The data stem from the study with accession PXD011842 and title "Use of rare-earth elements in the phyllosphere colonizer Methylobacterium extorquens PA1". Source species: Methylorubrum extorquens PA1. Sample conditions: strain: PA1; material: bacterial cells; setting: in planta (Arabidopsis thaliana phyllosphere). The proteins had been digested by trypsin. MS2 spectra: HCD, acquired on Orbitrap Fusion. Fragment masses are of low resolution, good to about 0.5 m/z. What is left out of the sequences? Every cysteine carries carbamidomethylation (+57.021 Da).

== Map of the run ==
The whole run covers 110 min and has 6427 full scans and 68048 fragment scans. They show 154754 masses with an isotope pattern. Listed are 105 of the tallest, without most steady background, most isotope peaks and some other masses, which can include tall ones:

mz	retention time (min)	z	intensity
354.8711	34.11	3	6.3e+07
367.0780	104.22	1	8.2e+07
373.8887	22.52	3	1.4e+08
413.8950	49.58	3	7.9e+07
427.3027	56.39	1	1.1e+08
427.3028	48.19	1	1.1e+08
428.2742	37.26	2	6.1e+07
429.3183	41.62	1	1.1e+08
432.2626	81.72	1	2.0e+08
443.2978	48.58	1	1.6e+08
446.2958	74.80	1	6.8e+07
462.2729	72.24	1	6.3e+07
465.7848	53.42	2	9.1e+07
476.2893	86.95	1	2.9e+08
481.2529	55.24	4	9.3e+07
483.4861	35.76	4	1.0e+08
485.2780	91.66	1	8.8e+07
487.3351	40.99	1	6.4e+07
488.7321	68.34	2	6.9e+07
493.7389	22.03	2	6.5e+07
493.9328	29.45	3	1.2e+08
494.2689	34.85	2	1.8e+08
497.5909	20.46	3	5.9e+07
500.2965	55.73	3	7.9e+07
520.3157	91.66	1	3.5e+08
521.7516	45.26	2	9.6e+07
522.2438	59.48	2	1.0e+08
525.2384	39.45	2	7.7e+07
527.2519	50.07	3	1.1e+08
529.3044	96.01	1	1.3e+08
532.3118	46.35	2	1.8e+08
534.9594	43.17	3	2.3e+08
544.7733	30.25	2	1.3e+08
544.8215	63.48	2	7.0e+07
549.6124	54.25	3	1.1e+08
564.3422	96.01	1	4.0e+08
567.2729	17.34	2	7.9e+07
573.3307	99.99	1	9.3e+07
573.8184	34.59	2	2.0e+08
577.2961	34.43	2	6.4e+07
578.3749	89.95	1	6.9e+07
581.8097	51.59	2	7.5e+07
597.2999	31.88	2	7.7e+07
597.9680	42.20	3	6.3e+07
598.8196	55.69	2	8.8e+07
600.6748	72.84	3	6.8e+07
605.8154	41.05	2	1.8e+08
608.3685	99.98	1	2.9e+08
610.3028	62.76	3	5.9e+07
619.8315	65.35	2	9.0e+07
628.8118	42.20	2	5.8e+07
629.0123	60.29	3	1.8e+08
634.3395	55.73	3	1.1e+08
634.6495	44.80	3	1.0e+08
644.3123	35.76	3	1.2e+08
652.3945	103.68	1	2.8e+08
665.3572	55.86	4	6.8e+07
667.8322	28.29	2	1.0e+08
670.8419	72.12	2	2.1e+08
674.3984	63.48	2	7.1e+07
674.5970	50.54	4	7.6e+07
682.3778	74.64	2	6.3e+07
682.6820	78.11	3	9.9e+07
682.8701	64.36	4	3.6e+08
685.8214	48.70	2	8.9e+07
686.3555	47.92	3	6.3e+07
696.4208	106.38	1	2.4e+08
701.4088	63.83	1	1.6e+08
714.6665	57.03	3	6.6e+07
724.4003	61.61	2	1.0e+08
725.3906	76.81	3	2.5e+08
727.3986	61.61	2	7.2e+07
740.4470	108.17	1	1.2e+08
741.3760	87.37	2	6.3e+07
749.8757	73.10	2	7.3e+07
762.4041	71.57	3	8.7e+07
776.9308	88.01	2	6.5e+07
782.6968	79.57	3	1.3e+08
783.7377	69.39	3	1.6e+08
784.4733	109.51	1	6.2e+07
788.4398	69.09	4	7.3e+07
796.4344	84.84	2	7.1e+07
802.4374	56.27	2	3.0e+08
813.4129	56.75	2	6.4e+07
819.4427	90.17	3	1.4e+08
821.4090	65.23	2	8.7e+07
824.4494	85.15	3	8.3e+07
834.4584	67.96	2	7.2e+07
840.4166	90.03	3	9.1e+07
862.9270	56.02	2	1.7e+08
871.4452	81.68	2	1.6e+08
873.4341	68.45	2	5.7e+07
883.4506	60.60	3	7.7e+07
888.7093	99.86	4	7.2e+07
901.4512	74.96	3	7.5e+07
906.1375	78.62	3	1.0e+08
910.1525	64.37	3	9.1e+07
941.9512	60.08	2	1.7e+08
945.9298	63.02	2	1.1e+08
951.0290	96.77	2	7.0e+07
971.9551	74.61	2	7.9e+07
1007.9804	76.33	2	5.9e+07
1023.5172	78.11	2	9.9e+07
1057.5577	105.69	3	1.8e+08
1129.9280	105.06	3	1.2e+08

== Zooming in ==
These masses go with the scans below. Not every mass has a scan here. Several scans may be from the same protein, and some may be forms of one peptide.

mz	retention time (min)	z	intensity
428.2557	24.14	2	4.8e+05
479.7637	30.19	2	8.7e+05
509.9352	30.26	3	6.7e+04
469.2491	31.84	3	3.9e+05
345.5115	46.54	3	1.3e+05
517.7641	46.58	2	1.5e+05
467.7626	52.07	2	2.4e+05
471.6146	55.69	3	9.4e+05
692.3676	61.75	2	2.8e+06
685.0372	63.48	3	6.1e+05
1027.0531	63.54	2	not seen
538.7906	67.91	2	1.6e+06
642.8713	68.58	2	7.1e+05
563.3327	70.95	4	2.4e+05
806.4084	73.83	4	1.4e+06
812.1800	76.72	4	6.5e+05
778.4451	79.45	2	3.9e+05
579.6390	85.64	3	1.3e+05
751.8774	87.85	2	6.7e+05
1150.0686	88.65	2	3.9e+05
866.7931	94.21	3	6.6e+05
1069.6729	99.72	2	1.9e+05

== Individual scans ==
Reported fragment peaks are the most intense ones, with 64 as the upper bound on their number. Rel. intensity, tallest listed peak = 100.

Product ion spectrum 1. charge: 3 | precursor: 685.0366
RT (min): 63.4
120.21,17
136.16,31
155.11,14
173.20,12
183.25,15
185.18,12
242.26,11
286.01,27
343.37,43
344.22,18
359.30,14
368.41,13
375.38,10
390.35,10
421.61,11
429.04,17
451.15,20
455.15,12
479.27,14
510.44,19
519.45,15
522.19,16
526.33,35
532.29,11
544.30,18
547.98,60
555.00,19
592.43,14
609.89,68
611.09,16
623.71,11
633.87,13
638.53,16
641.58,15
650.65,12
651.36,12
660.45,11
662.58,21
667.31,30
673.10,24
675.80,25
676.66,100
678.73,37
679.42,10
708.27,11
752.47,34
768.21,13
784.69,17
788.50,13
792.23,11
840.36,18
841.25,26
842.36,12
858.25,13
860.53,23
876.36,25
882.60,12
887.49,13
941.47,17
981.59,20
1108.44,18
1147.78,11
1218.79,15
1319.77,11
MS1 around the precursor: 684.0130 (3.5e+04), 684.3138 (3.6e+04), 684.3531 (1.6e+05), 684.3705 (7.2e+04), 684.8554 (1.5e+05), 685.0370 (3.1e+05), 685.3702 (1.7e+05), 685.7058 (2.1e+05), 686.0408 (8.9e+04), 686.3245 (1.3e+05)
Possible identities:
1. ATYDVALTPTHDQALIPVK [fairly confident]
Protein: 4-hydroxythreonine-4-phosphate dehydrogenase (pdxA, A9VXC3, Methylorubrum extorquens)
Assignments:
- y11 2+, 609.89
- y3, 343.37
- y14 2+, 752.47
- imm Y, 136.16
- b4, 451.15
- y17 2+, 941.47
- y11, 1218.79
- b2-H2O, 155.11
- b2, 173.20
- y12 2+, 660.45
- y12, 1319.77
- b5-H2O, 532.29
- parent-H2O 3+, 679.42

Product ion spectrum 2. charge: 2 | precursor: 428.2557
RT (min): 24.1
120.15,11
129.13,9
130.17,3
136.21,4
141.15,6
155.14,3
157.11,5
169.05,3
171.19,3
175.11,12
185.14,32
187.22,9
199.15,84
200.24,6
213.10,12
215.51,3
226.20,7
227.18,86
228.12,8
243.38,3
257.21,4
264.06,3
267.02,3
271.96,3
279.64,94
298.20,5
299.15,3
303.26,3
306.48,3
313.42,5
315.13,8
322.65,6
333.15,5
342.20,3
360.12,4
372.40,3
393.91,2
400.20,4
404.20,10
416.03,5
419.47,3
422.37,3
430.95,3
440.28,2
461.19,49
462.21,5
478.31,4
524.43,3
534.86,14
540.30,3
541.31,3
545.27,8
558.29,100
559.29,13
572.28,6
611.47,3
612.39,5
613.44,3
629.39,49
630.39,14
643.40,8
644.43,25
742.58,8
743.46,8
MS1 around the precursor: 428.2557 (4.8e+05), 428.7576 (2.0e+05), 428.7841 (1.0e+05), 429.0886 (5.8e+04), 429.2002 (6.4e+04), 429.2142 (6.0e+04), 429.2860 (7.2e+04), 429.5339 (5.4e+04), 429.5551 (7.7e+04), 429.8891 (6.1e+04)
Possible identities:
1. LLAPGASAR [confident]
Protein: a variant or close relative of Aldose 1-epimerase family protein (KEC54_14785, A0AAX3W8V1, Methylorubrum extorquens)
Assignments:
- y6, 558.29
- y6 2+, 279.64
- b2, 227.18
- a2, 199.15
- y5, 461.19
- y7, 629.39
- y7 iso1, 630.39
- y6 iso1, 559.29
- y1, 175.11
- y4, 404.20
- y3-H2O or y7 2+, 315.13
- y3, 333.15
- y5 iso1, 462.21
- y7-NH3, 612.39
- b3, 298.20
- y1-H2O, 157.11
- y6-H2O, 540.30

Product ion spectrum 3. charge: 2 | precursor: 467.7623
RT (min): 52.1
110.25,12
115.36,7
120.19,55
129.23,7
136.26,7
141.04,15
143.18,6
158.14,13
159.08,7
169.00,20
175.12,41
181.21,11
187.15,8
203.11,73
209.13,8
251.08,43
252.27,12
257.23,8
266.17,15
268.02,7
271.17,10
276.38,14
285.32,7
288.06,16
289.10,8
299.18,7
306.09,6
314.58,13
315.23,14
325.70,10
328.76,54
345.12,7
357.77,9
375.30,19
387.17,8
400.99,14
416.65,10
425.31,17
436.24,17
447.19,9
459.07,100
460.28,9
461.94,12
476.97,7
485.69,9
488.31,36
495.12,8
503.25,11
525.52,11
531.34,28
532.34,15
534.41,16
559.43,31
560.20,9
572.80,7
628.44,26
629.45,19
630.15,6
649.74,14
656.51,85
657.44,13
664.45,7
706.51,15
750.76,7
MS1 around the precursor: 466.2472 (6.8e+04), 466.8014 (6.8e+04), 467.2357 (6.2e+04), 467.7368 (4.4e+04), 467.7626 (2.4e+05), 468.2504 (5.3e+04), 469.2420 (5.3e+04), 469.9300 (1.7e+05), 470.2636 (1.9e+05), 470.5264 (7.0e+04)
Possible identities:
1. FMPALVTR [confident]
Protein: Glycosyltransferase family 2 protein (KEC54_23415, A0AAX3WCP2, Methylorubrum extorquens)
Assignments:
- parent-H2O 2+, 459.07
- y6, 656.51
- y6 2+, 328.76
- a2, 251.08
- y1, 175.12
- y4, 488.31
- y5, 559.43
- y3, 375.30
- y1-NH3, 158.14
- y6 iso1, 657.44
- b4, 447.19

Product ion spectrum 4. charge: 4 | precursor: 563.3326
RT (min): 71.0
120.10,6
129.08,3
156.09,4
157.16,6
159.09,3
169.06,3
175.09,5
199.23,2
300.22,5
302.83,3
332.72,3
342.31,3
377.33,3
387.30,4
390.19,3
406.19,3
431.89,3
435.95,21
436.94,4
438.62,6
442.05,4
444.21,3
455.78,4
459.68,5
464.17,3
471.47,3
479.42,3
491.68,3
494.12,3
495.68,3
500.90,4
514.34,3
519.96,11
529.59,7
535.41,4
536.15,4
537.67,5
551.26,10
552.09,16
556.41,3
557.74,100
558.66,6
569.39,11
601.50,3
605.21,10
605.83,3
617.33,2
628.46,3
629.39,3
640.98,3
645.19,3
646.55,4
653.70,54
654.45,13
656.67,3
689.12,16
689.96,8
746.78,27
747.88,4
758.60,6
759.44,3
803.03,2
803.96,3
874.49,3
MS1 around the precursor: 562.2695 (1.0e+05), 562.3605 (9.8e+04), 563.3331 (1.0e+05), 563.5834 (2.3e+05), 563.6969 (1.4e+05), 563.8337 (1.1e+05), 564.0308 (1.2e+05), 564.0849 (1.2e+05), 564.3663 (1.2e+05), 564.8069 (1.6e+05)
Possible identities:
1. FGSIGLALDAPAVQLVARPAKR [confident]
Protein: Beta-ribofuranosylaminobenzene 5'-phosphate synthase family (TK0001_4146, A0A2N9ATW8, Methylorubrum extorquens)
Assignments:
- b12 2+, 557.74
- y12 2+, 653.70
- y14 2+, 746.78
- y12 3+, 435.95
- y13 2+, 689.12
- y10 2+, 569.39
- y9 2+, 519.96
- y11 2+, 605.21
- y1, 175.09
- b9, 874.49
- y15 2+, 803.03

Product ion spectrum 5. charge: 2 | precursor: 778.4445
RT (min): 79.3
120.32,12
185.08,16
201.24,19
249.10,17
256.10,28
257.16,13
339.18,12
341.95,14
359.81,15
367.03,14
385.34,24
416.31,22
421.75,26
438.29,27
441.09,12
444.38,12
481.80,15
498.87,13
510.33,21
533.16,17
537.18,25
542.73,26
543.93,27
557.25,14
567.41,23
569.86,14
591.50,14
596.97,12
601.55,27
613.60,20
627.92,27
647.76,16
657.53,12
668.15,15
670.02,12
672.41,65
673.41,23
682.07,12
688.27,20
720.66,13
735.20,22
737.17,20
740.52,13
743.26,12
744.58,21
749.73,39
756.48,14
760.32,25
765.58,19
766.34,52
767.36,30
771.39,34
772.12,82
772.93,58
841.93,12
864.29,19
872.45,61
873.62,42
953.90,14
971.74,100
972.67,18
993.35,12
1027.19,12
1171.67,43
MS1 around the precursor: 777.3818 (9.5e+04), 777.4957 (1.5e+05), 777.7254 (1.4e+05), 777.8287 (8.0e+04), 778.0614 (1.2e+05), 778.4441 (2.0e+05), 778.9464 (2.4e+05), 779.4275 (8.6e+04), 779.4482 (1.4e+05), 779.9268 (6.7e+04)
Possible identities:
1. ALAESIVTVANAAGLR [confident]
Protein: Thymidine phosphorylase (deoA, A0AAX3W9F8, Methylorubrum extorquens)
Assignments:
- y10, 971.74
- y7, 672.41
- y9, 872.45
- y12, 1171.67
- y9 iso1, 873.62
- y8, 771.39
- b3, 256.10
- y6, 601.55
- b4, 385.34
- y7 iso1, 673.41
- b6-H2O, 567.41
- y4, 416.31
- y10 iso1, 972.67
- b2, 185.08
- a6, 557.25
- a5, 444.38

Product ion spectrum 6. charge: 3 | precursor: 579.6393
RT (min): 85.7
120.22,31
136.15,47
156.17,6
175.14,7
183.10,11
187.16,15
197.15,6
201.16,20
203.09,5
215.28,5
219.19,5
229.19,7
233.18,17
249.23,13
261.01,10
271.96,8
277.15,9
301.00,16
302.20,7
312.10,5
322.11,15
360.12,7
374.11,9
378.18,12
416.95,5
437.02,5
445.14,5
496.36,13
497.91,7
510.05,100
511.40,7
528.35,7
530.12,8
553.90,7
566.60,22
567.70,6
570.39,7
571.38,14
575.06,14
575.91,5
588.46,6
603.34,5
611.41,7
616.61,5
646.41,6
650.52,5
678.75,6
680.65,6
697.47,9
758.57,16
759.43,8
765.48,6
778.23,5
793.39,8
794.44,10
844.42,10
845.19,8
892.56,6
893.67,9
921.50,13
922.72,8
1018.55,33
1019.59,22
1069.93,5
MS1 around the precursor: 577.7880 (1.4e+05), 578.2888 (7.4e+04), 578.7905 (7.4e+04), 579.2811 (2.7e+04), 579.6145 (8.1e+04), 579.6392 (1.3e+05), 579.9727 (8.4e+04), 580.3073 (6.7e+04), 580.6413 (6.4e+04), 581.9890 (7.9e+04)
Possible identities:
1. EVYLTLPYFDALHR [confident]
Protein: Glycosyltransferase family 2 protein (KEC54_23415, A0AAX3WCP2, Methylorubrum extorquens)
Assignments:
- y8 2+, 510.05
- imm Y, 136.15
- y8, 1018.55
- imm F, 120.22
- y8 iso1, 1019.59
- y9 2+, 566.60
- a2, 201.16
- y6, 758.57
- y7, 921.50
- y4, 496.36
- y9 3+, 378.18
- b3-H2O, 374.11
- y6 iso1, 759.43
- y1, 175.14
- y5, 611.41
- b2, 229.19
- y2, 312.10

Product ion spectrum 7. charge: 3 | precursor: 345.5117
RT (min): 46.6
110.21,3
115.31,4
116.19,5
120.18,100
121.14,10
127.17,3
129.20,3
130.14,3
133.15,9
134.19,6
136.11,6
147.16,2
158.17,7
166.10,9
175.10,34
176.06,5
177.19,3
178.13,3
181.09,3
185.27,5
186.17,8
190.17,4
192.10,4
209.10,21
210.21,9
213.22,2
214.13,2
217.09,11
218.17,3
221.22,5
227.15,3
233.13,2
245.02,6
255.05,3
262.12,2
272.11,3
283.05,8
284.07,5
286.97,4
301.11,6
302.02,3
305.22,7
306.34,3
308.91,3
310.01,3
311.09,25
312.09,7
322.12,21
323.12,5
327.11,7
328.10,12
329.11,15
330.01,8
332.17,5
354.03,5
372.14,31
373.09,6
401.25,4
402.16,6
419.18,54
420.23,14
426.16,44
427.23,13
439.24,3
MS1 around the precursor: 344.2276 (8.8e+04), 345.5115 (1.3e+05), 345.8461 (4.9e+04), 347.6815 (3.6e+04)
Possible identities:
1. AHYPFPFR [confident]
Protein: Aldose 1-epimerase family protein (KEC54_14785, A0AAX3W8V1, Methylorubrum extorquens)
Assignments:
- imm F, 120.18
- y3, 419.18
- y1, 175.10
- b3, 372.14
- y2, 322.12
- b2, 209.10
- y3 iso1, 420.23
- b3 iso1, 373.09
- imm Y, 136.11
- a2, 181.09

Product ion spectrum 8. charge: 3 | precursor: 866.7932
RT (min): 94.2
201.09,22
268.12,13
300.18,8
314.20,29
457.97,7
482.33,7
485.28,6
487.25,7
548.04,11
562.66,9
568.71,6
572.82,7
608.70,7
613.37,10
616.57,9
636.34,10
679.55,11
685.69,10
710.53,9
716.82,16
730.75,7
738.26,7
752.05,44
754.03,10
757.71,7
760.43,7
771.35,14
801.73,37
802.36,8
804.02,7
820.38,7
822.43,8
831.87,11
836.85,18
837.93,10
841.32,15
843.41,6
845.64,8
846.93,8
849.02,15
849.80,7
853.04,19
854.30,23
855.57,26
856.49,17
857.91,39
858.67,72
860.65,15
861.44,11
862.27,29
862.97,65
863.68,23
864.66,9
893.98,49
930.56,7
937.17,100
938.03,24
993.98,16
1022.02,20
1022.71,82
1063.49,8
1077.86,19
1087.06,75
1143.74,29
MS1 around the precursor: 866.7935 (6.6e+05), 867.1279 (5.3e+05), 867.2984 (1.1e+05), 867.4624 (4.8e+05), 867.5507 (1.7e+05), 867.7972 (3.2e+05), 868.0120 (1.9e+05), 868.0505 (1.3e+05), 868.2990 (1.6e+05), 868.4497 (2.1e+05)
Possible identities:
1. EAIIEGLSALVAPESLVTTEDERR [fairly confident]
Protein: FAD-binding oxidoreductase (BK022_08880, A0A1S1P747, Methylorubrum extorquens)
Assignments:
- y17 2+, 937.17
- y20 2+, 1087.06
- y13 2+, 752.05
- y15 2+, 857.91
- y14 2+, 801.73
- b3, 314.20
- b2, 201.09
- y19 2+, 1022.02
- y18 2+, 993.98
- y12 2+, 716.82
- y15-H2O 2+, 849.02
- b6, 613.37
- b17 2+, 846.93

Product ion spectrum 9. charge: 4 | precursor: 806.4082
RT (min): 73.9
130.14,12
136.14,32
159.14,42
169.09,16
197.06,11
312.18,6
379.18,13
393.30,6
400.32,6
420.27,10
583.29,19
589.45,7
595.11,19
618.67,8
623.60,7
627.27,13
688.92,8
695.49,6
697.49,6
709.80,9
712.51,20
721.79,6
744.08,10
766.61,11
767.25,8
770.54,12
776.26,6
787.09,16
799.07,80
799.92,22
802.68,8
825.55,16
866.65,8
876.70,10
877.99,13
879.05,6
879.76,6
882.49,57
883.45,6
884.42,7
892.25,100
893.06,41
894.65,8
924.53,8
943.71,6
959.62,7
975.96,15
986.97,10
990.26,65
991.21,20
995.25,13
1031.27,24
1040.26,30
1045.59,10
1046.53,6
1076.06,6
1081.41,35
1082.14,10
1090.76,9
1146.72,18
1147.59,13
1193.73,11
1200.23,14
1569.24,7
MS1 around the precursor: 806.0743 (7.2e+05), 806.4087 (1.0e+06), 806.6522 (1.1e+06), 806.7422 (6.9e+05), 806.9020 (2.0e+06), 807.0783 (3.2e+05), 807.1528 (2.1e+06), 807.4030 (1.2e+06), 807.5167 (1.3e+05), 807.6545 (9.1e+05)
Possible identities: unidentified

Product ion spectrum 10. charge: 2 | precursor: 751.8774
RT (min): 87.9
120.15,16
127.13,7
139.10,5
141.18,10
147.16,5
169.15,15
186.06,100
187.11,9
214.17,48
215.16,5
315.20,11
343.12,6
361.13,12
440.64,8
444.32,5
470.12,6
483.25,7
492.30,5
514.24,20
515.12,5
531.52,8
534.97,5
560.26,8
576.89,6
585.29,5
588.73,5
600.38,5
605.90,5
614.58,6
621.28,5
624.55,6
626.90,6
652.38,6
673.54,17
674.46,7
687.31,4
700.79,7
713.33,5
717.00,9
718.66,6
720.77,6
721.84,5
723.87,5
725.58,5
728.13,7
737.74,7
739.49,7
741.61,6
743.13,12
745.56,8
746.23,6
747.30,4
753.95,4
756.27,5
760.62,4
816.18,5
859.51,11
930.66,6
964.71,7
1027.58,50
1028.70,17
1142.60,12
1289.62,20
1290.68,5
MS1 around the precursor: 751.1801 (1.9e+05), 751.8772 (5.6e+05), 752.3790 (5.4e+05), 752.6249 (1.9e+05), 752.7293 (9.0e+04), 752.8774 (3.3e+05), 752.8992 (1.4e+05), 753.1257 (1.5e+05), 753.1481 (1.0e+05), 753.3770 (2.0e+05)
Possible identities:
1. NVFDPAWLMNPAK [confident]
Protein: FAD-binding oxidoreductase (BK022_08880, A0A1S1P747, Methylorubrum extorquens)
Assignments:
- a2, 186.06
- y9, 1027.58
- b2, 214.17
- y9 2+, 514.24
- y11, 1289.62
- y9 iso1, 1028.70
- y6, 673.54
- imm F, 120.15
- b3, 361.13
- parent-H2O 2+, 743.13
- y10, 1142.60
- y3, 315.20
- y7, 859.51
- y5, 560.26
- y6 iso1, 674.46
- b3-H2O, 343.12
- y8, 930.66
- y1, 147.16
- y11 iso1, 1290.68

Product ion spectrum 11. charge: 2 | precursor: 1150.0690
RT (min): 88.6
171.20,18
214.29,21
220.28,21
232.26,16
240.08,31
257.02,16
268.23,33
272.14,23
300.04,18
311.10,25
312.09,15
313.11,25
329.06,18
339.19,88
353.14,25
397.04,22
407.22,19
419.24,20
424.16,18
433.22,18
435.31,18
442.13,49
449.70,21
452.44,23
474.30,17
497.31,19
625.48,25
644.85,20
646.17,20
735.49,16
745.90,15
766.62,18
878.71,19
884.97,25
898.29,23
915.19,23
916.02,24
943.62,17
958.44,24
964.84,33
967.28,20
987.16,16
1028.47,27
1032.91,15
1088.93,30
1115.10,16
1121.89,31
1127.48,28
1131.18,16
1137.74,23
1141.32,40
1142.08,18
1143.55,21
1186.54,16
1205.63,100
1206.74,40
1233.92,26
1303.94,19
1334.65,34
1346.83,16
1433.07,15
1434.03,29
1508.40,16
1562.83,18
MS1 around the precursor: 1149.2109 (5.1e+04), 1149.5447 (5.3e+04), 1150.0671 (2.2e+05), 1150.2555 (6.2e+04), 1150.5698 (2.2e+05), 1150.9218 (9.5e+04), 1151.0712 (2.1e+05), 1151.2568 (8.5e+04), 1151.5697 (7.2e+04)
Possible identities:
1. LGLSVPVAEVEPDDACEVFPR [confident]
Protein: 4-hydroxythreonine-4-phosphate dehydrogenase (pdxA, A9VXC3, Methylorubrum extorquens)
Assignments:
- y10, 1205.63
- parent-H2O 2+, 1141.32
- y10 iso1, 1206.74
- y11, 1334.65
- y17 2+, 964.84
- b4-H2O, 353.14
- y2, 272.14
- b5-H2O, 452.44
- y3, 419.24
- y7, 878.71
- b2, 171.20
- y13, 1562.83

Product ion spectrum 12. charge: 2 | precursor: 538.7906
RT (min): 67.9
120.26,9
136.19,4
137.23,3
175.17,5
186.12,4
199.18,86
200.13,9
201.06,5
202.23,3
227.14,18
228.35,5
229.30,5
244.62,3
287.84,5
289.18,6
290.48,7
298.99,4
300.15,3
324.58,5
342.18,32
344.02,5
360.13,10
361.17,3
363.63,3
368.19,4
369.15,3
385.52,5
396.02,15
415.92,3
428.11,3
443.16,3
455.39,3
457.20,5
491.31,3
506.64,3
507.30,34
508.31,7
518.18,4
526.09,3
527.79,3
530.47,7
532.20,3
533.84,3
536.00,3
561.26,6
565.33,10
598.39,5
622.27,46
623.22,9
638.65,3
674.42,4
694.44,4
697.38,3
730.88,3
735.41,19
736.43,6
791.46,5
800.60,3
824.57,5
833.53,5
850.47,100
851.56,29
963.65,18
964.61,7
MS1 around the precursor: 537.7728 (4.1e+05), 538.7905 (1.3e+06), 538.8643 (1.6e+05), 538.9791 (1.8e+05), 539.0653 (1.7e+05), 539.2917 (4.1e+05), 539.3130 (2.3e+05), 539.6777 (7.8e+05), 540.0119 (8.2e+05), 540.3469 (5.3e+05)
Possible identities:
1. ILDLDFANR [confident]
Protein: FAD-binding oxidoreductase (BK022_08880, A0A1S1P747, Methylorubrum extorquens)
Assignments:
- y7, 850.47
- a2, 199.18
- y5, 622.27
- y4, 507.30
- b3, 342.18
- y7 iso1, 851.56
- y6, 735.41
- y8, 963.65
- b2, 227.14
- y3, 360.13
- imm F, 120.26
- y5 iso1, 623.22
- y4 iso1, 508.31
- y8 iso1, 964.61
- y2, 289.18
- y6 iso1, 736.43
- y1, 175.17
- y6 2+, 368.19
- y3 iso1, 361.17
- b4, 455.39

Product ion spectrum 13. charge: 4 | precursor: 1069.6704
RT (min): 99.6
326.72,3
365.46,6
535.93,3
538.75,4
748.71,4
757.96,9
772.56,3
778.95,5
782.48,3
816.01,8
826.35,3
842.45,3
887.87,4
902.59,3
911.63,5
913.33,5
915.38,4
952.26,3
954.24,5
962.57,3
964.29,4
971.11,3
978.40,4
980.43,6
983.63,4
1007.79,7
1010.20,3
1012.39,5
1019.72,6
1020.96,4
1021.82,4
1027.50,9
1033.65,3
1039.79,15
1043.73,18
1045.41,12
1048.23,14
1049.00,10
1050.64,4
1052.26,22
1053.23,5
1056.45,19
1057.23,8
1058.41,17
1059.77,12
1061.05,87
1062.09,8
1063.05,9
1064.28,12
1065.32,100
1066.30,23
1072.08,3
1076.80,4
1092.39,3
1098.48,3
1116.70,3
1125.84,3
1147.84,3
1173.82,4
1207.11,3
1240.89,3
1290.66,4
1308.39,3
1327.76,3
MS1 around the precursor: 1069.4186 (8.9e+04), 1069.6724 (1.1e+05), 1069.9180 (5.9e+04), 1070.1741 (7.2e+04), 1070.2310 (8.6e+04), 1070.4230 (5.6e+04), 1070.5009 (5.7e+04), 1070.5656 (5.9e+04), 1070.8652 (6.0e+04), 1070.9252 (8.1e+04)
Possible identities: no reliable match

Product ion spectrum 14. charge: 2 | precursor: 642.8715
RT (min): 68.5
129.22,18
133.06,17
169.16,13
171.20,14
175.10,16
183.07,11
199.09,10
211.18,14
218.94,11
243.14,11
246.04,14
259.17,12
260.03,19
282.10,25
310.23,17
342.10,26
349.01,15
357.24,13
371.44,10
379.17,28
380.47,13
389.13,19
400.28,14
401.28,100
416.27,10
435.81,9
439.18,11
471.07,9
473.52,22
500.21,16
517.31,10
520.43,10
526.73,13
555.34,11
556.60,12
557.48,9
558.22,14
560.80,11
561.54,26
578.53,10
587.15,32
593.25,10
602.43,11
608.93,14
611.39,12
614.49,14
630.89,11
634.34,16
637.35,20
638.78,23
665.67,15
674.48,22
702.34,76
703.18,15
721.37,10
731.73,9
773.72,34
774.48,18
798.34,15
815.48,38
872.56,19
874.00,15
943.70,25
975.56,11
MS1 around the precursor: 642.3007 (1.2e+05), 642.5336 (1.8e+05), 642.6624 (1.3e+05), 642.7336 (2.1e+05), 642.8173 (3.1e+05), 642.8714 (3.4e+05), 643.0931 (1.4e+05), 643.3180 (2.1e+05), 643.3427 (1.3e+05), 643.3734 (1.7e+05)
Possible identities:
1. MPLAVVLPSTTR [confident]
Protein: FAD-binding oxidoreductase (BK022_08880, A0A1S1P747, Methylorubrum extorquens)
Assignments:
- y7, 773.72
- y5, 561.54
- b3, 342.10
- y9, 943.70
- y6, 674.48
- y8, 872.56
- y1, 175.10
- b2-H2O, 211.18
- b6, 611.39

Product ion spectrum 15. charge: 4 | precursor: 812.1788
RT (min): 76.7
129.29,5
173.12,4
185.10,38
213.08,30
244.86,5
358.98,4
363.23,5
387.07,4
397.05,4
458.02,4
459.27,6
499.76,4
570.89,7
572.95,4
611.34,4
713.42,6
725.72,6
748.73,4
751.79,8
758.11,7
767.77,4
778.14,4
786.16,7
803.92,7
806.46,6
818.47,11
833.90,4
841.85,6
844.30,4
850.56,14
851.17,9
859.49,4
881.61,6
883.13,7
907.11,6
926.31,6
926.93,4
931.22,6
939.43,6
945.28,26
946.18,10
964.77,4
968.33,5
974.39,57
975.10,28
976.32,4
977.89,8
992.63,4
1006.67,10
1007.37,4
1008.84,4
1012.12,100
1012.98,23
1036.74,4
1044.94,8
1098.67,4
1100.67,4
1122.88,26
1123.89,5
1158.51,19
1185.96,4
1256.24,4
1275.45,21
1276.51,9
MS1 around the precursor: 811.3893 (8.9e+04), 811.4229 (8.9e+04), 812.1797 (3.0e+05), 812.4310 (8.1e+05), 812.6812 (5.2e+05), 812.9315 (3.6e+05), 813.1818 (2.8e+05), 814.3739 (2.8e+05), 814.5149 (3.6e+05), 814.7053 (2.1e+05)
Possible identities:
1. LVLSGLNPHAGESGTMGTEDRDVLAPAVAVLR [confident]
Protein: 4-hydroxythreonine-4-phosphate dehydrogenase (pdxA, A9VXC3, Methylorubrum extorquens)
Assignments:
- y30 3+, 1012.12
- y29 3+, 974.39
- a2, 185.10
- b2, 213.08
- b20-H2O 2+, 975.10
- y22 2+, 1122.88
- y28 3+, 945.28
- y25 2+ or b13, 1275.45
- y23 2+, 1158.51
- y25 3+, 850.56
- y24 3+, 818.47
- y31 3+, 1044.94
- y17 2+, 907.11
- y6-NH3, 611.34
- y10, 1008.84

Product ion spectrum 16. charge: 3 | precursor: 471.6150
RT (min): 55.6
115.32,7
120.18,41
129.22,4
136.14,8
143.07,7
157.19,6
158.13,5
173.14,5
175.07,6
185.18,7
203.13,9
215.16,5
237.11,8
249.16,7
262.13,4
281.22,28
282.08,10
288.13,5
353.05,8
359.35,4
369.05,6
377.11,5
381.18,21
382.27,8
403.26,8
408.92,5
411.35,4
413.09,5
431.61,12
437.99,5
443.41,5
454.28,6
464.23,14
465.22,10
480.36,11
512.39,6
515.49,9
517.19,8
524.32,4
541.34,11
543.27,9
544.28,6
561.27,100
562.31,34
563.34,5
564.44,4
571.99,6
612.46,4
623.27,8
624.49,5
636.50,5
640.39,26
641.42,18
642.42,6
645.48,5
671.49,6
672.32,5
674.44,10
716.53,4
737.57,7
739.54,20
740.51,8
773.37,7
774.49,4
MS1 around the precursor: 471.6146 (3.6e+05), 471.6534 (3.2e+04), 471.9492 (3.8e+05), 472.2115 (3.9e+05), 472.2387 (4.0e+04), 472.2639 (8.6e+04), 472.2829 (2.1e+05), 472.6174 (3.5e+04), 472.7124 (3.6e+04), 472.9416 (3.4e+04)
Against scan 14, the neutral mass is about 128.09 Da heavier. The peaks in common include that scan's y1, y5, y6 and y7. Shifted by that mass: that scan's b6 to 739.54 (b7 here).
Possible identities:
1. KMPLAVVLPSTTR [confident]
Protein: FAD-binding oxidoreductase (BK022_08880, A0A1S1P747, Methylorubrum extorquens)
Assignments:
- y5, 561.27
- y5 iso1, 562.31
- y5 2+, 281.22
- b6, 640.39
- b7, 739.54
- y4, 464.23
- b5, 541.34
- y6, 674.44
- y5-H2O, 543.27
- b7 iso1, 740.51
- y7, 773.37
- y1, 175.07
- y7 iso1, 774.49
- b5-NH3, 524.32

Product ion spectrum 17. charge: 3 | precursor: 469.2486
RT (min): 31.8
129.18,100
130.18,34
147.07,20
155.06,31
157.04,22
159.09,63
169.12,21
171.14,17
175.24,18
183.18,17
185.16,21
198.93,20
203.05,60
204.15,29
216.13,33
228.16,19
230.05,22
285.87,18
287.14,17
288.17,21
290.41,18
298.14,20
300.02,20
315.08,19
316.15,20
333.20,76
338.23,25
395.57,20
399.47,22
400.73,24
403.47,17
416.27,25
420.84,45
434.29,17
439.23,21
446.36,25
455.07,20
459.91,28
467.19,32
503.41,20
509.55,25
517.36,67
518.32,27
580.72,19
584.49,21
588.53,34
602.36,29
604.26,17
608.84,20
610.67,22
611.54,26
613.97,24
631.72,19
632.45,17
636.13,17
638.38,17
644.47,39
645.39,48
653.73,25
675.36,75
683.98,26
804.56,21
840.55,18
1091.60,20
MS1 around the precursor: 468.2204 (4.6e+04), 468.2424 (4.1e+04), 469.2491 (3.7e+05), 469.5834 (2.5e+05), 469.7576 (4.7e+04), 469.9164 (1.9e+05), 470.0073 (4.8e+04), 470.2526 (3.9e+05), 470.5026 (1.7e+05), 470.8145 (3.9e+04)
Possible identities:
1. VSKSEAESAAIWK [confident]
Protein: FAD-binding oxidoreductase (BK022_08880, A0A1S1P747, Methylorubrum extorquens)
Assignments:
- y1-H2O, 129.18
- y2, 333.20
- y6, 675.36
- y4, 517.36
- imm W, 159.09
- y5, 588.53
- b6, 602.36
- y4 iso1, 518.32
- y12 2+, 653.73
- y6 2+, 338.23
- y3, 446.36
- b8-H2O 2+, 400.73
- y11 2+, 610.67
- y7, 804.56
- b2-H2O, 169.12
- y1, 147.07
- y10, 1091.60

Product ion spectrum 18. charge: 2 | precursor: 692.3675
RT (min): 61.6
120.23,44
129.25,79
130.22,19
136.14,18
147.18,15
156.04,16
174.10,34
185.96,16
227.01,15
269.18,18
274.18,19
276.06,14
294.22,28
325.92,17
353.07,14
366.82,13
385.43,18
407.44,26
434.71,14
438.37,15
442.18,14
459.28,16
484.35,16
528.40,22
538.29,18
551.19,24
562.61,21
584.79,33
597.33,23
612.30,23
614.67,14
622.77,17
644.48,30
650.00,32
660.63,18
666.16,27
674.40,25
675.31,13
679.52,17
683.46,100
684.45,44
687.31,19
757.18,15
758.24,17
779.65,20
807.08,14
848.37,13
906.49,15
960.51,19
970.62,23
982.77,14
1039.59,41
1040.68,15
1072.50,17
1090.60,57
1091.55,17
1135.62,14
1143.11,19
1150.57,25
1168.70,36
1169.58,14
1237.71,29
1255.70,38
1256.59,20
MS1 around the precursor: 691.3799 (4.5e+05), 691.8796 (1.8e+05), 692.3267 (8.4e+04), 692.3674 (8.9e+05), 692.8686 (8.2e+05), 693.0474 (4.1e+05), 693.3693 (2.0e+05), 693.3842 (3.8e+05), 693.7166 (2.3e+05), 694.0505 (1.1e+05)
Possible identities: no reliable match

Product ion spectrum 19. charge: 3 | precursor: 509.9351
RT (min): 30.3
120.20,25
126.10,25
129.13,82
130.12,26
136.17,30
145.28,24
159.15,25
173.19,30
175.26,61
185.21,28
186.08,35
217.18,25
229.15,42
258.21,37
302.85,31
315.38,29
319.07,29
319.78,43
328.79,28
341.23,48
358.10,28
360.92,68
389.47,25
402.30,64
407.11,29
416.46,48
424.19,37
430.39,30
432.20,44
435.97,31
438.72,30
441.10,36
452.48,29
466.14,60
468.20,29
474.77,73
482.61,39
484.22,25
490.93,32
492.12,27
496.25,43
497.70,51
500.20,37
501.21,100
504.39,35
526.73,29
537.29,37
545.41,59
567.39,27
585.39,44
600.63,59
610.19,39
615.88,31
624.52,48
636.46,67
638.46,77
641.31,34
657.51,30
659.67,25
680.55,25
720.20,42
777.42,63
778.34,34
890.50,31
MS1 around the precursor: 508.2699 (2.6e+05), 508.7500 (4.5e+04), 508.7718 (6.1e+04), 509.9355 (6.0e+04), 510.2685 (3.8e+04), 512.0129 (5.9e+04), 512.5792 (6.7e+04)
Possible identities:
1. RAFETDGLTAYRK [confident]
Protein: FAD-binding oxidoreductase (BK022_08880, A0A1S1P747, Methylorubrum extorquens)
Assignments:
- a1 or y1-H2O, 129.13
- y5, 638.46
- b6 2+, 360.92
- b7, 777.42
- y3, 466.14
- b9 2+, 496.25
- b6, 720.20
- y4, 537.29
- b7 iso1, 778.34
- b8, 890.50
- imm Y, 136.17
- b3-NH3, 358.10
- b7 2+, 389.47
- imm F, 120.20

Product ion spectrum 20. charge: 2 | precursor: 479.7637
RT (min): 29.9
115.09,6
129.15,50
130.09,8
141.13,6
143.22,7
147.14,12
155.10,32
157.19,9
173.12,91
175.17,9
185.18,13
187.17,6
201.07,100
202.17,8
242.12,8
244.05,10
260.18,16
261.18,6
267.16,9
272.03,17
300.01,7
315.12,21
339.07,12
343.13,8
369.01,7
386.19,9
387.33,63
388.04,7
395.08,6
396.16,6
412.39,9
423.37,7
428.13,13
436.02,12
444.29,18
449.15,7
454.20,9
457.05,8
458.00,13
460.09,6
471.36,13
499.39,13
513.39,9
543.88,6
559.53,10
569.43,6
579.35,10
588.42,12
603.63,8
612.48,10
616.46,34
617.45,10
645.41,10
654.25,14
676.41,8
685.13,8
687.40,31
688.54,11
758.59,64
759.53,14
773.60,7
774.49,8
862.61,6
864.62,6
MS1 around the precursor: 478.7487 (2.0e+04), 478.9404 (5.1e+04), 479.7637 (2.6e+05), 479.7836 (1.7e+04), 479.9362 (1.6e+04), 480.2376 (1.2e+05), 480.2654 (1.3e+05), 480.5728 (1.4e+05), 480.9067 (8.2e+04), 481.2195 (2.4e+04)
Possible identities:
1. AEAAGDAILK [confident]
Protein: FAD-binding oxidoreductase (BK022_08880, A0A1S1P747, Methylorubrum extorquens)
Assignments:
- b2, 201.07
- a2, 173.12
- y8, 758.59
- y1-H2O, 129.15
- y6, 616.46
- y7, 687.40
- a4, 315.12
- y4, 444.29
- b3, 272.03
- y2, 260.18
- y8 iso1, 759.53
- y1, 147.14
- y7 iso1, 688.54
- y6 iso1, 617.45
- a3, 244.05
- y2-H2O, 242.12
- b4, 343.13

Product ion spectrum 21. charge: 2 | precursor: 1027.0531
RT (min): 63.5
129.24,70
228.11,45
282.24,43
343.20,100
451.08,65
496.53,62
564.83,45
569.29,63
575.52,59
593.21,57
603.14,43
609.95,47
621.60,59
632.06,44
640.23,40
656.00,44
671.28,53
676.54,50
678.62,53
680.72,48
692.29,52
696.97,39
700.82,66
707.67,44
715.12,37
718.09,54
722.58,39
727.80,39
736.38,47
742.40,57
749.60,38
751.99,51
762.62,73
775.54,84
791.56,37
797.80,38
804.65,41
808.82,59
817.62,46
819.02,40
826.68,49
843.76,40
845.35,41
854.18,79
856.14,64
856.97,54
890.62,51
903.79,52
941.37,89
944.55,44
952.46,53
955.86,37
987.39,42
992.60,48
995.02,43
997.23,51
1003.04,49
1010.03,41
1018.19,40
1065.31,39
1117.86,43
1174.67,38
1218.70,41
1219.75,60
Same neutral mass as scan 1, in a different charge state and at about the same time. Shared peaks include that scan's b4, y3, y11 and y11 2+.
Possible identities:
1. ATYDVALTPTHDQALIPVK [fairly confident]
Protein: 4-hydroxythreonine-4-phosphate dehydrogenase (pdxA, A9VXC3, Methylorubrum extorquens)
Assignments:
- y3, 343.20
- b4, 451.08
- y5, 569.29
- y11 2+, 609.95
- y2-H2O, 228.11
- y11, 1218.70
- parent-H2O 2+, 1018.19
- y6, 640.23

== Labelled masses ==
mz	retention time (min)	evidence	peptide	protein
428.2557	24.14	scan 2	LLAPGASAR	a variant or close relative of Aldose 1-epimerase family protein (A0AAX3W8V1)
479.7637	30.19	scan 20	AEAAGDAILK	FAD-binding oxidoreductase (A0A1S1P747)
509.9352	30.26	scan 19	RAFETDGLTAYRK	FAD-binding oxidoreductase (A0A1S1P747)
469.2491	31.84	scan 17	VSKSEAESAAIWK	FAD-binding oxidoreductase (A0A1S1P747)
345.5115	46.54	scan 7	AHYPFPFR	Aldose 1-epimerase family protein (A0AAX3W8V1)
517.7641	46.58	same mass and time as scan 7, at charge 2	AHYPFPFR	Aldose 1-epimerase family protein (A0AAX3W8V1)
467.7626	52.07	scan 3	FMPALVTR	Glycosyltransferase family 2 protein (A0AAX3WCP2)
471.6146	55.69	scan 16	KMPLAVVLPSTTR	FAD-binding oxidoreductase (A0A1S1P747)
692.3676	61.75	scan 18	unknown	-
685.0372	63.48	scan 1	ATYDVALTPTHDQALIPVK	pdxA
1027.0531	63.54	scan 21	ATYDVALTPTHDQALIPVK	pdxA
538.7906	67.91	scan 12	ILDLDFANR	FAD-binding oxidoreductase (A0A1S1P747)
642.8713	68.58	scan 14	MPLAVVLPSTTR	FAD-binding oxidoreductase (A0A1S1P747)
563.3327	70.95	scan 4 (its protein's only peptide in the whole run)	FGSIGLALDAPAVQLVARPAKR	Beta-ribofuranosylaminobenzene 5'-phosphate synthase family (A0A2N9ATW8) (rests on one peptide)
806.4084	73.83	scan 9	unknown	-
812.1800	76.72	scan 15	LVLSGLNPHAGESGTMGTEDRDVLAPAVAVLR	pdxA
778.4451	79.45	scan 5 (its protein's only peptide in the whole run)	ALAESIVTVANAAGLR	deoA (rests on one peptide)
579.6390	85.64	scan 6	EVYLTLPYFDALHR	Glycosyltransferase family 2 protein (A0AAX3WCP2)
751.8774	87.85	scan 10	NVFDPAWLMNPAK	FAD-binding oxidoreductase (A0A1S1P747)
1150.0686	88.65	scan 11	LGLSVPVAEVEPDDACEVFPR	pdxA
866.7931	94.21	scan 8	EAIIEGLSALVAPESLVTTEDERR	FAD-binding oxidoreductase (A0A1S1P747)
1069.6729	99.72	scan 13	unknown	-

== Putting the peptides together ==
- Scans 1, 11, 15 and 21: 3 peptides of 4-hydroxythreonine-4-phosphate dehydrogenase (pdxA, A9VXC3, Methylorubrum extorquens). These scans cover residues 54-74, 213-244 and 266-284 of its 349 residues.
- Scans 2 and 7: 2 peptides of Aldose 1-epimerase family protein (KEC54_14785, A0AAX3W8V1, Methylorubrum extorquens) or of its close relatives.
- Scans 3 and 6: 2 peptides of Glycosyltransferase family 2 protein (KEC54_23415, A0AAX3WCP2, Methylorubrum extorquens). These scans cover residues 176-197 of its 257 residues.
- Scans 8, 10, 12, 14, 16, 17, 19 and 20: 8 peptides of FAD-binding oxidoreductase (BK022_08880, A0A1S1P747, Methylorubrum extorquens). These scans cover residues 17-64, 110-118, 321-333, 406-415 and 455-467 of its 477 residues.